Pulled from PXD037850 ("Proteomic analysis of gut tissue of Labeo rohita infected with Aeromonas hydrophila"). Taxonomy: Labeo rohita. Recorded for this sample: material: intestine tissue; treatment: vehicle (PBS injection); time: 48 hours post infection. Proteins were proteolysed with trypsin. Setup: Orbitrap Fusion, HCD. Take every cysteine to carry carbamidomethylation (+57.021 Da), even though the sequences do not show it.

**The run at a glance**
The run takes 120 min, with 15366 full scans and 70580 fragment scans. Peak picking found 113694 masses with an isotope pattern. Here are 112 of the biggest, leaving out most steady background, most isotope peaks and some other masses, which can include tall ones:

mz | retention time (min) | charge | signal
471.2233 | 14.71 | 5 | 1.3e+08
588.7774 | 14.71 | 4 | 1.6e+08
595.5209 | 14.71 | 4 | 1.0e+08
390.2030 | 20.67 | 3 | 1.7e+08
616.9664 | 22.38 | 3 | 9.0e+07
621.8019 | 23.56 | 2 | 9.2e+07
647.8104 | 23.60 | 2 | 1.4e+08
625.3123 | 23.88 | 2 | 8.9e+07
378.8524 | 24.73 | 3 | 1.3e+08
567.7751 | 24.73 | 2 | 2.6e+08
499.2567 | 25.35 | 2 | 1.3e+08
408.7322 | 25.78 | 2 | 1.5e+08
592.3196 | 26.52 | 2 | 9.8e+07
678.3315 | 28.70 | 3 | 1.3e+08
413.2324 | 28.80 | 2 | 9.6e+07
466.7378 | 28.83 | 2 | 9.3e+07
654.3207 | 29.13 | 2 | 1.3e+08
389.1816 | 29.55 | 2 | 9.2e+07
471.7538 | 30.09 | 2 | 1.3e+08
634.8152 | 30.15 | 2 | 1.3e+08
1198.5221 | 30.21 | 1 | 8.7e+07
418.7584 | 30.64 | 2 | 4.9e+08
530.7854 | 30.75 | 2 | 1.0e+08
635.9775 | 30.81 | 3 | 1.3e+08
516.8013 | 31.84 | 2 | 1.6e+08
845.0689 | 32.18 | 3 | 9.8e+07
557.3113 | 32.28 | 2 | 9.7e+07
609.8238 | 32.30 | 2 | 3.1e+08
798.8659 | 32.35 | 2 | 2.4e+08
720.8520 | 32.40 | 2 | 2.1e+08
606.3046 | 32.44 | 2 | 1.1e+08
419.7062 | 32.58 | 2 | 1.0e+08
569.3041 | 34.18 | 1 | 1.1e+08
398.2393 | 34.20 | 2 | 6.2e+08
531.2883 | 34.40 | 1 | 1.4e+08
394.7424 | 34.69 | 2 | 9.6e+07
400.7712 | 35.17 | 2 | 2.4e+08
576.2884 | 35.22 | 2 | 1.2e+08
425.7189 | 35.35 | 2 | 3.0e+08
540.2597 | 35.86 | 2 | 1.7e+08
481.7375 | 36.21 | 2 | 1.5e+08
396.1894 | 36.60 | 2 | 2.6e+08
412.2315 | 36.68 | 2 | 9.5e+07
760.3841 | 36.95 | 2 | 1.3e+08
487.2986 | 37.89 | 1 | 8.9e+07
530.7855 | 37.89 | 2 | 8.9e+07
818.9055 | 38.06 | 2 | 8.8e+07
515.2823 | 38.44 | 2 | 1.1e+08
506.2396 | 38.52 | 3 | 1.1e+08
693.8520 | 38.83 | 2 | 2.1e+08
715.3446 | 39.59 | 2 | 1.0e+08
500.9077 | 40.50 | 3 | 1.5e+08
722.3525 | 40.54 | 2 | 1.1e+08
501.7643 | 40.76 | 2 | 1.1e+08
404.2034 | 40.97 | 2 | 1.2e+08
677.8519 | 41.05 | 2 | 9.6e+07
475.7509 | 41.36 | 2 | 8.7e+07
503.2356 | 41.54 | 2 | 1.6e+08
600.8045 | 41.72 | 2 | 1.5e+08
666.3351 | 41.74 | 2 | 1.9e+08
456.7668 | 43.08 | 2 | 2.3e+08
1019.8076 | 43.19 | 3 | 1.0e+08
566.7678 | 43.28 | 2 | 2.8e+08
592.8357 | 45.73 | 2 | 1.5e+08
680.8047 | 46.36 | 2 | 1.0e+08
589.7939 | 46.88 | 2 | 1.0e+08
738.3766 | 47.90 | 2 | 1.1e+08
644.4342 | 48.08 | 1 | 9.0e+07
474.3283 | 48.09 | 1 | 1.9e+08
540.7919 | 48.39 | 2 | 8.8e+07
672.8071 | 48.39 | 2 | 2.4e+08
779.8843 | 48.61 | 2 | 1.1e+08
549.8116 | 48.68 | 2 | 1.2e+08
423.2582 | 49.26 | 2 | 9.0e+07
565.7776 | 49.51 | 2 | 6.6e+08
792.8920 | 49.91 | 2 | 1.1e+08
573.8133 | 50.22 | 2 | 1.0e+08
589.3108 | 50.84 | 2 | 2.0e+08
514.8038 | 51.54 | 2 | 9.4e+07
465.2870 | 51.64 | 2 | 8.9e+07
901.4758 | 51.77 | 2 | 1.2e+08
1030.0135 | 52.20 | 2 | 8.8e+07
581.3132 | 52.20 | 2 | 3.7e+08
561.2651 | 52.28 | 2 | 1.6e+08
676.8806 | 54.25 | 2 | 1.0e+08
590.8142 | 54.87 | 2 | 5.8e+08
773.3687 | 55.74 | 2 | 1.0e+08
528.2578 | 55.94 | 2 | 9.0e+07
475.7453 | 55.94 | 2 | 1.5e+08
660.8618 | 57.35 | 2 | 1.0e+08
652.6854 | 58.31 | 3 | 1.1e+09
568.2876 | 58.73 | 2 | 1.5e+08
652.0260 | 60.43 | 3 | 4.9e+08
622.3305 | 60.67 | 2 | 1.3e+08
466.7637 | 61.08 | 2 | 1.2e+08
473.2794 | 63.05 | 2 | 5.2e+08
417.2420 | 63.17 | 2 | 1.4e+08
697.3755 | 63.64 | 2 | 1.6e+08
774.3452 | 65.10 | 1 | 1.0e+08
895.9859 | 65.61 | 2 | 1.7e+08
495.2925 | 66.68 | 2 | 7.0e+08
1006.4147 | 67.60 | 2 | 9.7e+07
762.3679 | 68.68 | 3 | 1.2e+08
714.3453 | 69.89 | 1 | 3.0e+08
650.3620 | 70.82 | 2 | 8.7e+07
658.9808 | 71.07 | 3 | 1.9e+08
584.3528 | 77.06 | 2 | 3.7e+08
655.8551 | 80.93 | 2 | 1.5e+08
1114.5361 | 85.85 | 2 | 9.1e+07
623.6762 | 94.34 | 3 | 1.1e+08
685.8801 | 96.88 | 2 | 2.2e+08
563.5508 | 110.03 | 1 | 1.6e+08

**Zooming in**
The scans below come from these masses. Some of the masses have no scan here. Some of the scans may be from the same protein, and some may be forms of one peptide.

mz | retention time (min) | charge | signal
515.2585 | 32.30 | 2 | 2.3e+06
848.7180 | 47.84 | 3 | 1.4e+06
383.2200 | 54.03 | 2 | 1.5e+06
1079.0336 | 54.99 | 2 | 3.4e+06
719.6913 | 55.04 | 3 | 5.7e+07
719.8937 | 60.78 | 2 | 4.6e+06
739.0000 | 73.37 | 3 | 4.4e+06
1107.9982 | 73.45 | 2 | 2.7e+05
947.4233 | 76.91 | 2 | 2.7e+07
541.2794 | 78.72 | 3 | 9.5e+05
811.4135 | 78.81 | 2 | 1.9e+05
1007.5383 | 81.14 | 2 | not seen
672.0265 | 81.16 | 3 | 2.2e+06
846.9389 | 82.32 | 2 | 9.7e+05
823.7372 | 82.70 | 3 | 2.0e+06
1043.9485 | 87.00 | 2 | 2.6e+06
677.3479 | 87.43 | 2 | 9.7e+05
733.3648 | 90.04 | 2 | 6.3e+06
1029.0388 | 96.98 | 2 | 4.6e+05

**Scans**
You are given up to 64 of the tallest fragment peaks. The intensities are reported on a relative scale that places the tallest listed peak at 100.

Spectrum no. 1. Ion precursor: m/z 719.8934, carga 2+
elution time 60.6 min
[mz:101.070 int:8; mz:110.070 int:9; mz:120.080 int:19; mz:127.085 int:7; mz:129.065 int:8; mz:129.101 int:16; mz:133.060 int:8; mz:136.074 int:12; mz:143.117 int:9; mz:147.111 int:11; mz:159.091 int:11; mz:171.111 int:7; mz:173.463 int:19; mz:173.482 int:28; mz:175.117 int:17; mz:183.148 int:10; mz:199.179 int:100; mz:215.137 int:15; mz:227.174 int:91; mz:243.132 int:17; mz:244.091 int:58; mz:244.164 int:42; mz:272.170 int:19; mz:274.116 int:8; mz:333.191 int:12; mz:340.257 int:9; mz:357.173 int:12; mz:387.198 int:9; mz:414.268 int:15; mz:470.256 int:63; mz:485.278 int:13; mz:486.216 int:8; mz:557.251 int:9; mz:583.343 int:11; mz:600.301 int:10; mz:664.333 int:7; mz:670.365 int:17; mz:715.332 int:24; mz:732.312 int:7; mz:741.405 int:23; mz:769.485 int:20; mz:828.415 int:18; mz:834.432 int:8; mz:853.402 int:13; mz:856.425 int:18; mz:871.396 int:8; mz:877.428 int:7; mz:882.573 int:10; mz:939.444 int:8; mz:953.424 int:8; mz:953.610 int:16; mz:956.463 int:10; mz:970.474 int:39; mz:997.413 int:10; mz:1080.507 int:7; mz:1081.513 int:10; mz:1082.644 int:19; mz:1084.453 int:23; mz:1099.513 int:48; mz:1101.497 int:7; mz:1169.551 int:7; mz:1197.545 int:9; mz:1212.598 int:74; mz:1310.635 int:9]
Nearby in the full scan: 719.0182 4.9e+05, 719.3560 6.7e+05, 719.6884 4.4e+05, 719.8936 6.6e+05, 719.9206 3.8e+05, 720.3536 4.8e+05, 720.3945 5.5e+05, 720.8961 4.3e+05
Interpretation: IIIENDASLPEPK, 99%
From: Ferrochelatase (ROHU_022128, A0A498MW09)
What each peak is: y1+ 147.11, y2+ 244.16, y4+ 470.26, y6+ 670.37, y7+ 741.41, y9+ 970.47, y10+ 1099.51, y11+ 1212.60, b2+ 227.17, b3+ 340.26, b5+ 583.34, b8+ 856.43, y1-H2O+ 129.10, y10-H2O+ 1081.51, a2+ 199.18, IE-CO internal 215.14, IE internal 243.13, EN internal 244.09, IEN internal 357.17

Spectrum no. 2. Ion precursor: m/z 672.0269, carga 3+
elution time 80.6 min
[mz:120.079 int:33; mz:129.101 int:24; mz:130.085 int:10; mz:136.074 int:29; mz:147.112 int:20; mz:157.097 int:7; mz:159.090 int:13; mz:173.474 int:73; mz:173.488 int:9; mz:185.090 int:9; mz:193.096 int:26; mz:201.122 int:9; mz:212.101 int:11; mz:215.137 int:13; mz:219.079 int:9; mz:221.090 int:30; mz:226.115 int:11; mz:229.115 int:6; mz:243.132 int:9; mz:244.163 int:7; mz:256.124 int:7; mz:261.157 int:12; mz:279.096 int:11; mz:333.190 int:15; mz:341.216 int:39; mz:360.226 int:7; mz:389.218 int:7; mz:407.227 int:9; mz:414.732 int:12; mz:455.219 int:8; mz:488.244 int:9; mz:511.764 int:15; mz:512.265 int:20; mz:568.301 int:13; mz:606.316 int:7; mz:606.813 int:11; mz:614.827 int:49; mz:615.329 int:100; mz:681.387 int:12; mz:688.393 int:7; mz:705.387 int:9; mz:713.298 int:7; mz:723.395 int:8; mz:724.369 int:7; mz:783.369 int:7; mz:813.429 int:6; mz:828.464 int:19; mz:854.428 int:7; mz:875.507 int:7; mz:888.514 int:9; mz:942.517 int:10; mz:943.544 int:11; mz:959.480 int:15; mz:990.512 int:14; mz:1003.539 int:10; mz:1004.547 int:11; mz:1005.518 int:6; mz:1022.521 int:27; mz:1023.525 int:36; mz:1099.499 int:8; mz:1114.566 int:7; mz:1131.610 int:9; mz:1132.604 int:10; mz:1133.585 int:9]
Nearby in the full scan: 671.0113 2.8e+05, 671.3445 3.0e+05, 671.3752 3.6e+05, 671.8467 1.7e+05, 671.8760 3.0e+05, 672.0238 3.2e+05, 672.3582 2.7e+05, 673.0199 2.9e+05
Interpretation: SPAAQLLYDLNPDFKPPK, 99%
From: Ferrochelatase (ROHU_022128, A0A498MW09)
What each peak is: y1+ 147.11, y2+ 244.16, y3+ 341.22, y7+ 828.46, y7++ 414.73, y8+ 942.52, b2+ 185.09, b3+ 256.12, b5+ 455.22, b6+ 568.30, b7+ 681.39, b9+ 959.48, y1-H2O+ 129.10, y1-NH3+ 130.09, a2+ 157.10, PDFK internal 488.24, immonium F 120.08, immonium Y 136.07

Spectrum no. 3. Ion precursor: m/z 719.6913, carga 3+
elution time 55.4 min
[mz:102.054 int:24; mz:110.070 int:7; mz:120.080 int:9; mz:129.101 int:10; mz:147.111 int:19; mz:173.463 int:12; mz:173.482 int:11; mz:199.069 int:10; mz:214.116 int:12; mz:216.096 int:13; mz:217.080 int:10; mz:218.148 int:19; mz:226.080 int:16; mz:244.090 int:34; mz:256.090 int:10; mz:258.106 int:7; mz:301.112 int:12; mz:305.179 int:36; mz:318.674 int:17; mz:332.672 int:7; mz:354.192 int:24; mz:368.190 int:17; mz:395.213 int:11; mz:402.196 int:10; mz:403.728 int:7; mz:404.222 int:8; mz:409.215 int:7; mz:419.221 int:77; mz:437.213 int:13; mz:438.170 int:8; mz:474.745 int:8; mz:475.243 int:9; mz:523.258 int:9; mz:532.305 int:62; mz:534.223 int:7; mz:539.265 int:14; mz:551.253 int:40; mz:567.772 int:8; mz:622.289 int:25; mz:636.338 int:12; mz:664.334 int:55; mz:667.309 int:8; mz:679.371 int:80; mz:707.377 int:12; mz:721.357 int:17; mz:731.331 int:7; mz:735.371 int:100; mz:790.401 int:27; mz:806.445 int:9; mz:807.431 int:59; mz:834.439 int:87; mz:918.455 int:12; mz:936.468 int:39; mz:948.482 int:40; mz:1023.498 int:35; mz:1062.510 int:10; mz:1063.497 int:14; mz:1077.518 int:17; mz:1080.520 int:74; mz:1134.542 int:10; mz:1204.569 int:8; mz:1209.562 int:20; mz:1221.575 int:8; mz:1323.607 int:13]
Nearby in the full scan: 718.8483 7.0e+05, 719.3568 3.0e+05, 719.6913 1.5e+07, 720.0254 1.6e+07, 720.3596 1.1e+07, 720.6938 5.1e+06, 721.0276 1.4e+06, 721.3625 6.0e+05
Interpretation: LGEHNIAVNEGSEQFINSAK, 99%
From: trypsin (ROHU_005031, A0A498LRA4)
What each peak is: y1+ 147.11, y2+ 218.15, y3+ 305.18, y4+ 419.22, y5+ 532.31, y6+ 679.37, y7+ 807.43, y7++ 404.22, y8+ 936.47, y9+ 1023.50, y10+ 1080.52, y11+ 1209.56, y12+ 1323.61, b4+ 437.21, b5+ 551.25, b6+ 664.33, b6++ 332.67, b7+ 735.37, b7++ 368.19, b8+ 834.44, b9+ 948.48, b9++ 474.75, b10+ 1077.52, b10++ 539.27, b11+ 1134.54, b11++ 567.77, b12+ 1221.58, y1-H2O+ 129.10, y4-NH3+ 402.20, y7-NH3+ 790.40, y7-H2O++ 395.21, y8-H2O+ 918.46, y10-H2O+ 1062.51, y10-NH3+ 1063.50, b5-NH3+ 534.22, b14-NH3++ 731.33, a4+ 409.22, a5+ 523.26, a6+ 636.34, a7+ 707.38, a8+ 806.45, SE-H2O internal 199.07, VN internal 214.12, NE-CO internal 216.10, SE internal 217.08, NE-H2O internal 226.08, NE internal 244.09, EQ internal 258.11, NEG internal 301.11, GEHN internal 438.17, immonium E 102.05, immonium H 110.07, immonium F 120.08, b9++ iso1 475.24

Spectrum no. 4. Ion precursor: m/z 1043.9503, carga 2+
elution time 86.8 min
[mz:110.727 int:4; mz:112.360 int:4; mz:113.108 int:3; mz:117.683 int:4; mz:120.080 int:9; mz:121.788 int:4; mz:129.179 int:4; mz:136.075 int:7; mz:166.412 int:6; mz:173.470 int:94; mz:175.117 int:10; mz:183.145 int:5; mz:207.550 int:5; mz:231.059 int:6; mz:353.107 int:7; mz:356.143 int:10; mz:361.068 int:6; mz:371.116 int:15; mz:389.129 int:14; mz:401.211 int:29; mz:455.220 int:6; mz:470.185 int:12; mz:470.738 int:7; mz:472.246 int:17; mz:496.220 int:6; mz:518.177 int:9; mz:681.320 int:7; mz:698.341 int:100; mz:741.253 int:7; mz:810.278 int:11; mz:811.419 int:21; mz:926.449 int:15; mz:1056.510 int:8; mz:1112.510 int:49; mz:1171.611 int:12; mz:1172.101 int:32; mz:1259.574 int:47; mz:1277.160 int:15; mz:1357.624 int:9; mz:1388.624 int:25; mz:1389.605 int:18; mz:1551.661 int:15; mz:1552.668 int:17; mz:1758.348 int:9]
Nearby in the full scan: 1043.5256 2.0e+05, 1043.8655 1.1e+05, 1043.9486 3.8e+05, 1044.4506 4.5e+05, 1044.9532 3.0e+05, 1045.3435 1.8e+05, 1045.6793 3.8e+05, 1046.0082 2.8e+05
Interpretation: DDGTFYEFGEDIPEAPER, 99%
From: Ferrochelatase (ROHU_022128, A0A498MW09)
What each peak is: y1+ 175.12, y3+ 401.21, y4+ 472.25, y6+ 698.34, y7+ 811.42, y8+ 926.45, y10+ 1112.51, y11+ 1259.57, y12+ 1388.62, b2+ 231.06, b4+ 389.13, y4-NH3+ 455.22, y6-NH3+ 681.32, b4-H2O+ 371.12, b5-H2O+ 518.18, b7-H2O+ 810.28, immonium F 120.08, immonium Y 136.08

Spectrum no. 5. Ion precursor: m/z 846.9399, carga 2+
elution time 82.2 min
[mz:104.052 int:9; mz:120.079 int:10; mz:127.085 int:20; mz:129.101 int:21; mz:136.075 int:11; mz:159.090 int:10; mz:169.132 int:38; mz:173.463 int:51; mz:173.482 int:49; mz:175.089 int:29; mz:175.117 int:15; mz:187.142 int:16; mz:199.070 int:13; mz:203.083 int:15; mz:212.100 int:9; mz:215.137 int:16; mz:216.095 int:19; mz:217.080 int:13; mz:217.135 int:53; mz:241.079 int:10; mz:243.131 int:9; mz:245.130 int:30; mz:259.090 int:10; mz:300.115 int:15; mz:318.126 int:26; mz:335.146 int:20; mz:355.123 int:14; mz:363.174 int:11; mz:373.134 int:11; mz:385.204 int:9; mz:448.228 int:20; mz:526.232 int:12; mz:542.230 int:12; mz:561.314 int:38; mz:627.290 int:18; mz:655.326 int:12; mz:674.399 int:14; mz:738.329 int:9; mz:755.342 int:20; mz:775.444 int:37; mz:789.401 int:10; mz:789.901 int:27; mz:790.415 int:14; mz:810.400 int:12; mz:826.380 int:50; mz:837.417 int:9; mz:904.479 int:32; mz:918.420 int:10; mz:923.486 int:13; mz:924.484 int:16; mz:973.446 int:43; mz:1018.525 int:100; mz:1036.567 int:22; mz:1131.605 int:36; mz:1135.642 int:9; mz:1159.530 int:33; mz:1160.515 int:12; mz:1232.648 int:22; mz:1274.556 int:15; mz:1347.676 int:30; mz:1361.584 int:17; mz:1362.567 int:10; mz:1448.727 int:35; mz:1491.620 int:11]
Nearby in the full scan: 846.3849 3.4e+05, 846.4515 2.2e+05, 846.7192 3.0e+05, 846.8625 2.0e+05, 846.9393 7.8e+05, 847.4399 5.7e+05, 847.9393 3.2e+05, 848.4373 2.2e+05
Interpretation: LMTDTINETILLCR, 99%
From: Ferrochelatase (ROHU_022128, A0A498MW09)
What each peak is: y1+ 175.12, y2+ 335.15, y3+ 448.23, y4+ 561.31, y5+ 674.40, y6+ 775.44, y7+ 904.48, y8+ 1018.53, y9+ 1131.61, y10+ 1232.65, y11+ 1347.68, y12+ 1448.73, b2+ 245.13, b8+ 918.42, y2-NH3+ 318.13, a2+ 217.14, immonium M 104.05

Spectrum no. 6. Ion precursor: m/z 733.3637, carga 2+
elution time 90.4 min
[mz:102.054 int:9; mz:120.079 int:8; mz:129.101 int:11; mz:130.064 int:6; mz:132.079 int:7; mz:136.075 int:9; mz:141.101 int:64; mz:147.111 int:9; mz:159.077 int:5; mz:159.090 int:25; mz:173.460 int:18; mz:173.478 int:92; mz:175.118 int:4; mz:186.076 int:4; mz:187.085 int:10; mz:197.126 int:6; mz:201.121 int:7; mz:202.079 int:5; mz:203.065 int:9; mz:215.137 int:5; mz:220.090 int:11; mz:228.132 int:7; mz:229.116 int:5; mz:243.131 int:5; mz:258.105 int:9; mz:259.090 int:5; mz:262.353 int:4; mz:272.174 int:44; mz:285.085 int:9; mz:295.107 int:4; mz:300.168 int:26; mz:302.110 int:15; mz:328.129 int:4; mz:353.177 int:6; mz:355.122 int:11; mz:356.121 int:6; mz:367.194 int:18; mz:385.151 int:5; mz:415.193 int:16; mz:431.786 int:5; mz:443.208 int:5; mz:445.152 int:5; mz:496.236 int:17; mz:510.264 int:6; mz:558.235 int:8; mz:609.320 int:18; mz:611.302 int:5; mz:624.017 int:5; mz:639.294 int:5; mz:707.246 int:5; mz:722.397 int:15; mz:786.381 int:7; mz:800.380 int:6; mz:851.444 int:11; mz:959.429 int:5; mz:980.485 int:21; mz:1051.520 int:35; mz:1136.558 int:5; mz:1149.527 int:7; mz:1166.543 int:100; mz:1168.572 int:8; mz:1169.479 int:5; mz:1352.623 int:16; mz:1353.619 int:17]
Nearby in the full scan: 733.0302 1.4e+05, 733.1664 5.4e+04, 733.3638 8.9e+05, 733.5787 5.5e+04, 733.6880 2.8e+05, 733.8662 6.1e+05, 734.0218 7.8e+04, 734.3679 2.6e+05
Interpretation: IWDAEELLEGYK, 99%
From: Ferrochelatase (ROHU_022128, A0A498MW09)
What each peak is: y1+ 147.11, y3+ 367.19, y4+ 496.24, y5+ 609.32, y6+ 722.40, y7+ 851.44, y8+ 980.49, y9+ 1051.52, y10+ 1166.54, y11+ 1352.62, b2+ 300.17, b3+ 415.19, y1-H2O+ 129.10, y10-NH3+ 1149.53, a2+ 272.17, EL-CO internal 215.14, EL internal 243.13, EE internal 259.09, WD internal 302.11, AEEL internal 443.21, DAEE internal 445.15, immonium E 102.05, immonium Y 136.08, immonium W 159.09, y11+ iso1 1353.62

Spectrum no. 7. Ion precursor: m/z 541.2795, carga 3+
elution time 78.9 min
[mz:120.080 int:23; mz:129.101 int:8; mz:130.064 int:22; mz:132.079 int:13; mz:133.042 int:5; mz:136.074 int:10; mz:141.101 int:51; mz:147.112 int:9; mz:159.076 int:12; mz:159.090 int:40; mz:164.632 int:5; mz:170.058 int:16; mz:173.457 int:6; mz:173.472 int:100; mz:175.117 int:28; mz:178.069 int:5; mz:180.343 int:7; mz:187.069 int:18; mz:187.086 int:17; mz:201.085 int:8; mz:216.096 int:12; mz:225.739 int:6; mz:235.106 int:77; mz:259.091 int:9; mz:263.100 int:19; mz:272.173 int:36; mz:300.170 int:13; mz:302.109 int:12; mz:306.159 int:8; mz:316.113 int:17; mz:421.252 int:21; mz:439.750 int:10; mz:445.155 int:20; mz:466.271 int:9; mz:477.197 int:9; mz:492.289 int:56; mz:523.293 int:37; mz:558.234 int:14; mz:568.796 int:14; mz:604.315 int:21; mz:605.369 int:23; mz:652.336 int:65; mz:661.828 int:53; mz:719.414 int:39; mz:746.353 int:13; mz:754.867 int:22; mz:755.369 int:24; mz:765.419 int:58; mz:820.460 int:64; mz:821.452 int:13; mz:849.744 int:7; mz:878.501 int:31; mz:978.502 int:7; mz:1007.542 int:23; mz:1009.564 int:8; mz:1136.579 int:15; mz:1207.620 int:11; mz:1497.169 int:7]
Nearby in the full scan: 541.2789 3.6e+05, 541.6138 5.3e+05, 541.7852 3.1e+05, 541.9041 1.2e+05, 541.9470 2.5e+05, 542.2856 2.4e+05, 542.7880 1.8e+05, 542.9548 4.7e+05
Compared with scan 6, this peptide measures about 156.10 Da heavier. Recurring here: that scan's b2+. Shifted by that mass: that scan's y3+ to 523.29 (y4+ here), y4+ to 652.34 (y5+ here), y5+ to 765.42 (y6+ here), y6+ to 878.50 (y7+ here), y7+ to 1007.54 (y8+ here).
Interpretation: IWDAEELLEGYKR, 99%
From: Ferrochelatase (ROHU_022128, A0A498MW09)
What each peak is: y1+ 175.12, y3+ 466.27, y4+ 523.29, y5+ 652.34, y6+ 765.42, y7+ 878.50, y7++ 439.75, y8+ 1007.54, y9+ 1136.58, y9++ 568.80, y10+ 1207.62, y10++ 604.32, y11++ 661.83, y12++ 754.87, b2+ 300.17, y12-NH3++ 746.35, a2+ 272.17, DAE internal 316.11, DAEE internal 445.16, immonium Y 136.07, immonium W 159.09, y12++ iso1 755.37
Another precursor seems to contribute: DFTNLAFVR, 2+, precursor 541.79. Ions: b2+ 263.10, y3+ 421.25, y4+ 492.29, y5+ 605.37, y6+ 719.41, y7+ 820.46

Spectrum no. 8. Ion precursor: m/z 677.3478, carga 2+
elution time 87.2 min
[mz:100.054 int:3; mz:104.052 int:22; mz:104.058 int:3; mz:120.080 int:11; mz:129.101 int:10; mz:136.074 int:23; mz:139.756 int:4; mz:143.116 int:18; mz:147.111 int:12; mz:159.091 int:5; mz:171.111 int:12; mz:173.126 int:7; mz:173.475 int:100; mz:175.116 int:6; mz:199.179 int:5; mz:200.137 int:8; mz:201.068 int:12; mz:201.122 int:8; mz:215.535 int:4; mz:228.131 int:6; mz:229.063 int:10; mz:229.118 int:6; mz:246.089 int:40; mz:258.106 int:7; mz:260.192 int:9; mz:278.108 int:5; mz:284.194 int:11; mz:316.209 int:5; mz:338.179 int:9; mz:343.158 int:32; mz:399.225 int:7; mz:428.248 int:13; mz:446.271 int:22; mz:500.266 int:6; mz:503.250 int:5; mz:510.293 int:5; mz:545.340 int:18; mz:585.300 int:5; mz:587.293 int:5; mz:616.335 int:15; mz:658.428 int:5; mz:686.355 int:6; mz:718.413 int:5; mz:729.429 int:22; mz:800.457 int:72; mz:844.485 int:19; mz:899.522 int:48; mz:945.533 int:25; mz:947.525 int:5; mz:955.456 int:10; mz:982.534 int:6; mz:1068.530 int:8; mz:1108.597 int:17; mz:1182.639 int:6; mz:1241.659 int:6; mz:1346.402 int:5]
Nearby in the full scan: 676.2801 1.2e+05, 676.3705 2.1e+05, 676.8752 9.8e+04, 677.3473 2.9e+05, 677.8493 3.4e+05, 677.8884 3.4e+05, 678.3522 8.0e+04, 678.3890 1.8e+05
Interpretation: MNYTDAIVWLK, 99%
From: Ferrochelatase (ROHU_022128, A0A498MW09)
What each peak is: y1+ 147.11, y2+ 260.19, y3+ 446.27, y4+ 545.34, y5+ 658.43, y7+ 844.49, y8+ 945.53, y9+ 1108.60, b2+ 246.09, y1-H2O+ 129.10, b2-NH3+ 229.06, AIV internal 284.19, immonium M 104.05, immonium Y 136.07, immonium W 159.09
Another precursor seems to contribute: LDNLVAILDVNR, 2+, precursor 677.89. Ions: y1+ 175.12, b2+ 229.12, b3+ 343.16, y4+ 503.25, y5+ 616.34, y7+ 800.46, y8+ 899.52

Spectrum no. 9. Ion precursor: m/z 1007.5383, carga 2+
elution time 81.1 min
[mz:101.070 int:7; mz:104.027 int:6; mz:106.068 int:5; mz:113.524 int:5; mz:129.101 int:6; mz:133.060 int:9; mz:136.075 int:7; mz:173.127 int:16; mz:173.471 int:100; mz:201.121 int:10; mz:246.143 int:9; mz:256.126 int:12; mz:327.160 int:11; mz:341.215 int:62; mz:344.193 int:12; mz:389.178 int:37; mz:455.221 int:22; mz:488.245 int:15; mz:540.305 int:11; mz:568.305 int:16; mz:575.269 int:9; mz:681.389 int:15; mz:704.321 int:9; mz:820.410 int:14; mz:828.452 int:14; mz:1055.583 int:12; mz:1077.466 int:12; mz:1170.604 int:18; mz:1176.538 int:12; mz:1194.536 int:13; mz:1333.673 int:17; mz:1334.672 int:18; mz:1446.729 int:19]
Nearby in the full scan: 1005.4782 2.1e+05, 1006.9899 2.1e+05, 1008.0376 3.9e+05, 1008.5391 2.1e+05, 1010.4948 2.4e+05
The same neutral mass as scan 2, in a different charge state. The peaks in common include that scan's b3+, b5+, b6+, b7+, y3+ and y7+.
Interpretation: SPAAQLLYDLNPDFKPPK, 90%
From: Ferrochelatase (ROHU_022128, A0A498MW09)
What each peak is: y3+ 341.22, y7+ 828.45, y9+ 1055.58, y10+ 1170.60, y11+ 1333.67, y12+ 1446.73, b3+ 256.13, b4+ 327.16, b5+ 455.22, b6+ 568.31, b7+ 681.39, y1-H2O+ 129.10, a6+ 540.31, PDFK internal 488.25, immonium Q 101.07, immonium Y 136.08, y11+ iso1 1334.67

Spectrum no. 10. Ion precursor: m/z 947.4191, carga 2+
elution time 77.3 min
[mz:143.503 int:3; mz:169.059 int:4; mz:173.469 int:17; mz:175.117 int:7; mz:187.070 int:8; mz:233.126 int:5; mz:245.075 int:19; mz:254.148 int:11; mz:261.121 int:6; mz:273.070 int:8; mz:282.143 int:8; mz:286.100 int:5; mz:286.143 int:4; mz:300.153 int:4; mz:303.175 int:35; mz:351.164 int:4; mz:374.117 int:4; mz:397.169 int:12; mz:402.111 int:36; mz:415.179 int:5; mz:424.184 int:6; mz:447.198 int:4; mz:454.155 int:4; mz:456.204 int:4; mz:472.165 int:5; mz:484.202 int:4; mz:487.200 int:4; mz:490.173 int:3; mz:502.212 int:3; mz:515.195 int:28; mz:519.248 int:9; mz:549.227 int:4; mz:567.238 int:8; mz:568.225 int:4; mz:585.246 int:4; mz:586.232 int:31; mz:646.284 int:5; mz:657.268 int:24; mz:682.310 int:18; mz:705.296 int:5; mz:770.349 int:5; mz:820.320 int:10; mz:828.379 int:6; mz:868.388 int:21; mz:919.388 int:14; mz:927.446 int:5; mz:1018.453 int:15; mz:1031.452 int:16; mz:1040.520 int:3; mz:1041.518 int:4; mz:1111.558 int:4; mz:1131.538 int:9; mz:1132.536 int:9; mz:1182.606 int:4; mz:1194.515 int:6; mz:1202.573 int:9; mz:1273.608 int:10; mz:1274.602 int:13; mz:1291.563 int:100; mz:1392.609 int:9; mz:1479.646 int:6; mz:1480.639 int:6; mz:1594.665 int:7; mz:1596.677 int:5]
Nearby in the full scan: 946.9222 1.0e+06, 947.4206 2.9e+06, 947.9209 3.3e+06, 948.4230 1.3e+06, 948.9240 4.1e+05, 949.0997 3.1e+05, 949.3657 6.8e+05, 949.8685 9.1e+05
Interpretation: EGIDSTPYYWYTDQR, 99%
From: Ferrochelatase (ROHU_022128, A0A498MW09)
What each peak is: y1+ 175.12, y2+ 303.18, y4+ 519.25, y5+ 682.31, y6+ 868.39, y7+ 1031.45, y8+ 1194.52, y9+ 1291.56, y9++ 646.28, y10+ 1392.61, y11+ 1479.65, y12+ 1594.67, b2+ 187.07, b3+ 300.15, b4+ 415.18, b5+ 502.21, b2-H2O+ 169.06, b3-H2O+ 282.14, b4-H2O+ 397.17, b5-H2O+ 484.20, b6-H2O+ 585.25, PY-CO internal 233.13, PY internal 261.12, PYY internal 424.18, y11+ iso1 1480.64

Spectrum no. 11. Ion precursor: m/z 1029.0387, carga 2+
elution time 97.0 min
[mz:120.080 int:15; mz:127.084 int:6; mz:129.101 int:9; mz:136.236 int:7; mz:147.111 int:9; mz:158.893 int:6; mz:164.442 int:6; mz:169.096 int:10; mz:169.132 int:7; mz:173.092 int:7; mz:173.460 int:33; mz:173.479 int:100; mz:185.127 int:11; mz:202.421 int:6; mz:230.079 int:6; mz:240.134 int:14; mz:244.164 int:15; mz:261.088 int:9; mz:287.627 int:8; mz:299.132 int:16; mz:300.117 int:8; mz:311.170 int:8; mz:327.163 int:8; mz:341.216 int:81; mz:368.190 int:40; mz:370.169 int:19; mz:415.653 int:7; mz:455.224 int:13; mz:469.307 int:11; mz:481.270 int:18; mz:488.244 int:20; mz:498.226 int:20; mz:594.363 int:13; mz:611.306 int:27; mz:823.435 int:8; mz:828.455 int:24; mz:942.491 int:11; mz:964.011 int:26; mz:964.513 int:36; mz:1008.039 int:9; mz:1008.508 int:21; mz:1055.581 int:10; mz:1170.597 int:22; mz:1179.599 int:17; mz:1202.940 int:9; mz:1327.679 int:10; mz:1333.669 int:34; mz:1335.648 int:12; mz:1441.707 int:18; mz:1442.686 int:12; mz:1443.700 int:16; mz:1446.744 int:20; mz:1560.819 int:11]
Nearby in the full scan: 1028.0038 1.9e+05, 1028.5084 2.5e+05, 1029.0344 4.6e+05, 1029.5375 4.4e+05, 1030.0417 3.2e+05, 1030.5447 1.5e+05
Compared with scan 9, the neutral mass is about 43.00 Da heavier. Recurring here: that scan's y3+, y7+, y9+, y10+, y11+ and y12+. Moved by the same mass: scan 9's b3+ to 299.13, b4+ to 370.17, b5+ to 498.23, b6+ to 611.31.
Interpretation: (+43.01)-SPAAQLLYDLNPDFKPPK, 90%
From: Ferrochelatase (ROHU_022128, A0A498MW09)
What each peak is: y1+ 147.11, y2+ 244.16, y3+ 341.22, y4+ 469.31, y7+ 828.46, y8+ 942.49, y9+ 1055.58, y10+ 1170.60, y11+ 1333.67, y12+ 1446.74, y17++ 964.01, b3+ 299.13, b4+ 370.17, b5+ 498.23, b6+ 611.31, b13+ 1441.71, y1-H2O+ 129.10, PA internal 169.10, PAA internal 240.13, PAAQ internal 368.19, PAAQL internal 481.27, PDFK internal 488.24, immonium F 120.08, y17++ iso1 964.51

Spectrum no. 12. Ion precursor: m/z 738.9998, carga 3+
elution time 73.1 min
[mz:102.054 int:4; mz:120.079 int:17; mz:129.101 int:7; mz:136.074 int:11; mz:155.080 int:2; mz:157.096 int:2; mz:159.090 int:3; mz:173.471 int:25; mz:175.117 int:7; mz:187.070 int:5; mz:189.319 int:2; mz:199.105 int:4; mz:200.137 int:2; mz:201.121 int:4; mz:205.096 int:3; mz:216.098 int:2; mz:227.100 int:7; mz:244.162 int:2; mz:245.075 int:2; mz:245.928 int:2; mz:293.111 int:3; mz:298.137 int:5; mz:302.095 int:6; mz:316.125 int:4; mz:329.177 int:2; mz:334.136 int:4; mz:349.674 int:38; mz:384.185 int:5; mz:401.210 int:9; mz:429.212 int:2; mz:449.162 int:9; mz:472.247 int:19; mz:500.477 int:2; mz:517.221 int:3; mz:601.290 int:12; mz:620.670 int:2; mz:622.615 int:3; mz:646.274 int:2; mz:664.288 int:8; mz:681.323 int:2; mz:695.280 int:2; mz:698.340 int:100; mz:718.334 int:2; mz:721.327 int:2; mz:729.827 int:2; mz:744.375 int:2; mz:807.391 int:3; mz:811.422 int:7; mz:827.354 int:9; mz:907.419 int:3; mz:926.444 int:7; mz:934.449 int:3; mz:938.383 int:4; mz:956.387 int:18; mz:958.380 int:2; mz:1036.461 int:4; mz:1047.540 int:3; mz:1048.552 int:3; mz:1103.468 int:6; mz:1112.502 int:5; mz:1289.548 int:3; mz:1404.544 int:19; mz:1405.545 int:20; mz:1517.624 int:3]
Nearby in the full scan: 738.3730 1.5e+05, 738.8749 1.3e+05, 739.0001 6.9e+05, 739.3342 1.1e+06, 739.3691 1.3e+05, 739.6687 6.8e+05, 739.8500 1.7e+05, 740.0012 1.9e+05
Against scan 4, this peptide measures about 128.09 Da heavier. The peaks in common include that scan's y1+, y3+, y4+, y6+, y7+, y8+ and y10+. Shifted by that mass: scan 4's b4+ to 517.22 (b5+ here).
Interpretation: KDDGTFYEFGEDIPEAPER, 99%
From: Ferrochelatase (ROHU_022128, A0A498MW09)
What each peak is: y1+ 175.12, y3+ 401.21, y4+ 472.25, y5+ 601.29, y6+ 698.34, y6++ 349.67, y7+ 811.42, y8+ 926.44, y10+ 1112.50, b5+ 517.22, b6+ 664.29, b7+ 827.35, b8+ 956.39, b9+ 1103.47, b12+ 1404.54, b13+ 1517.62, y3-NH3+ 384.19, y6-NH3+ 681.32, b2-NH3+ 227.10, b6-H2O+ 646.27, b8-H2O+ 938.38, GE internal 187.07, FG internal 205.10, ED internal 245.08, YE internal 293.11, PEA internal 298.14, GED internal 302.10, EFG-H2O internal 316.13, EFG internal 334.14, FGED internal 449.16, immonium E 102.05, immonium F 120.08, immonium Y 136.07, b12+ iso1 1405.55

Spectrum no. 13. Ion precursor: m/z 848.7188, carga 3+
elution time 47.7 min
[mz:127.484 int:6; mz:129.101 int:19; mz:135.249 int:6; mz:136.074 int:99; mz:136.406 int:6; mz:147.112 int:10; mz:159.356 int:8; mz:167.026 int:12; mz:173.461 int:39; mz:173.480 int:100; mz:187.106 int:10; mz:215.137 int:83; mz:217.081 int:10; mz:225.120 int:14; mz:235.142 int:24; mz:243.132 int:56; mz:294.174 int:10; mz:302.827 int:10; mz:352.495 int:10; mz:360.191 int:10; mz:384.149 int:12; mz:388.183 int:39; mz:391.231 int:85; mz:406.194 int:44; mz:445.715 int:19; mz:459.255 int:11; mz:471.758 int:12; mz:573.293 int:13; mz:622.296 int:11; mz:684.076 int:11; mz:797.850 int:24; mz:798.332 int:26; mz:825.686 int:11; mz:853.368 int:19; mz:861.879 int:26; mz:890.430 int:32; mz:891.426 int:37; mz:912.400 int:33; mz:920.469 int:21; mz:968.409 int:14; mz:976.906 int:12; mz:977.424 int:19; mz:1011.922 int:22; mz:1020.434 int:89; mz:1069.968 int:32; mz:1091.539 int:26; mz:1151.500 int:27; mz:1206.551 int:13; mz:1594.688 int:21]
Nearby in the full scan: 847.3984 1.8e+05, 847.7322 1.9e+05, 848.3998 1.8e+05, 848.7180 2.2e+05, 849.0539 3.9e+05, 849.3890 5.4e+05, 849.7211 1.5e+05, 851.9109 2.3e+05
Interpretation: ELYVSETQGSDEDGNGSEQKPFK, 90%
From: Ferrochelatase (ROHU_022128, A0A498MW09)
What each peak is: y1+ 147.11, y3+ 391.23, y8+ 920.47, y10+ 1091.54, y15+ 1594.69, y15++ 797.85, y16++ 861.88, y17++ 912.40, y19++ 1020.43, y20++ 1069.97, y21++ 1151.50, b2+ 243.13, b3+ 406.19, y1-H2O+ 129.10, y16-NH3++ 853.37, y18-NH3++ 968.41, y19-NH3++ 1011.92, b2-H2O+ 225.12, b3-H2O+ 388.18, a2+ 215.14, VS internal 187.11, SE internal 217.08, immonium Y 136.07

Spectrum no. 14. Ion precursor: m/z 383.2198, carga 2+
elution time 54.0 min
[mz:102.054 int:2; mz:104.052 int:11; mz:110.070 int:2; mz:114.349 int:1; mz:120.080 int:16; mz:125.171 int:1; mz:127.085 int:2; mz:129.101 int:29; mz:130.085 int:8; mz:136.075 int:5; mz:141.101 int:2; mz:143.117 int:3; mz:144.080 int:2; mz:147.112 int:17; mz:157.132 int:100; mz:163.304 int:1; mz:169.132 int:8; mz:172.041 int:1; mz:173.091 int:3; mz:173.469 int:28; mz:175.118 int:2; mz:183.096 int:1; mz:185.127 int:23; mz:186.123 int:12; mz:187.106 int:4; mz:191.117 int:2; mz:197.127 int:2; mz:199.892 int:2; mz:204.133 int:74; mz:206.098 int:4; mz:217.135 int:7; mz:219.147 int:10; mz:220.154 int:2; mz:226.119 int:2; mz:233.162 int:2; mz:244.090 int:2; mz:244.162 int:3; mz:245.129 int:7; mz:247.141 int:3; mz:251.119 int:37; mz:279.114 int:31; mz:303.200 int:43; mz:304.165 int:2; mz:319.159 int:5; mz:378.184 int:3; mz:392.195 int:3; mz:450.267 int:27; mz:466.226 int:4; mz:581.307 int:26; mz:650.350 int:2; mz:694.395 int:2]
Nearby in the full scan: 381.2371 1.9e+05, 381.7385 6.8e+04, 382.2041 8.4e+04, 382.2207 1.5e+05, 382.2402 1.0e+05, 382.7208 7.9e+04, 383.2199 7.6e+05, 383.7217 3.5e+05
Interpretation: ALMFVGK, 99%
From: Ferrochelatase (ROHU_022128, A0A498MW09)
What each peak is: y1+ 147.11, y2+ 204.13, y3+ 303.20, y4+ 450.27, y5+ 581.31, y6+ 694.40, b2+ 185.13, y1-H2O+ 129.10, y1-NH3+ 130.09, y2-H2O+ 186.12, y2-NH3+ 187.11, a2+ 157.13, LM-CO internal 217.14, FV-CO internal 219.15, LM internal 245.13, FV internal 247.14, MF-CO internal 251.12, MF internal 279.11, FVG internal 304.17, MFV internal 378.18, LMF internal 392.20, immonium M 104.05, immonium F 120.08, FV-CO internal iso1 220.15

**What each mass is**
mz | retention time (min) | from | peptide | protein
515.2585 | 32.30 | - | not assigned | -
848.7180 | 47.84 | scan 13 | ELYVSETQGSDEDGNGSEQKPFK | Ferrochelatase (A0A498MW09)
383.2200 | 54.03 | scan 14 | ALMFVGK | Ferrochelatase (A0A498MW09)
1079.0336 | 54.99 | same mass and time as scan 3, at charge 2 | LGEHNIAVNEGSEQFINSAK | trypsin (A0A498LRA4)
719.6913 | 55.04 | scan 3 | LGEHNIAVNEGSEQFINSAK | trypsin (A0A498LRA4)
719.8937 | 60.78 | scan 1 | IIIENDASLPEPK | Ferrochelatase (A0A498MW09)
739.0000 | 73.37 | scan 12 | KDDGTFYEFGEDIPEAPER | Ferrochelatase (A0A498MW09)
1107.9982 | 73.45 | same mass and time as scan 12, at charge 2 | KDDGTFYEFGEDIPEAPER | Ferrochelatase (A0A498MW09)
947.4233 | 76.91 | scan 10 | EGIDSTPYYWYTDQR | Ferrochelatase (A0A498MW09)
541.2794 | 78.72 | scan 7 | IWDAEELLEGYKR | Ferrochelatase (A0A498MW09)
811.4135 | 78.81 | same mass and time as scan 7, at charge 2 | IWDAEELLEGYKR | Ferrochelatase (A0A498MW09)
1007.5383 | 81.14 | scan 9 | SPAAQLLYDLNPDFKPPK | Ferrochelatase (A0A498MW09)
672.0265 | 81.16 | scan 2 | SPAAQLLYDLNPDFKPPK | Ferrochelatase (A0A498MW09)
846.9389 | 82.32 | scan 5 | LMTDTINETILLCR | Ferrochelatase (A0A498MW09)
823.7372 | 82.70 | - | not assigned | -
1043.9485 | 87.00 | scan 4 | DDGTFYEFGEDIPEAPER | Ferrochelatase (A0A498MW09)
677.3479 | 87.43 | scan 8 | MNYTDAIVWLK | Ferrochelatase (A0A498MW09)
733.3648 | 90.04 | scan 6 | IWDAEELLEGYK | Ferrochelatase (A0A498MW09)
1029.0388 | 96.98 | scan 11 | (+43.01)-SPAAQLLYDLNPDFKPPK | Ferrochelatase (A0A498MW09)

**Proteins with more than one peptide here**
- Scans 1, 2, 4, 5, 6, 7, 8, 9, 10, 11, 12, 13 and 14: 11 peptides of Ferrochelatase (ROHU_022128, A0A498MW09). These scans cover residues 12-34, 39-45, 108-120, 366-383, 389-399, 405-437 and 477-504 of its 926 residues.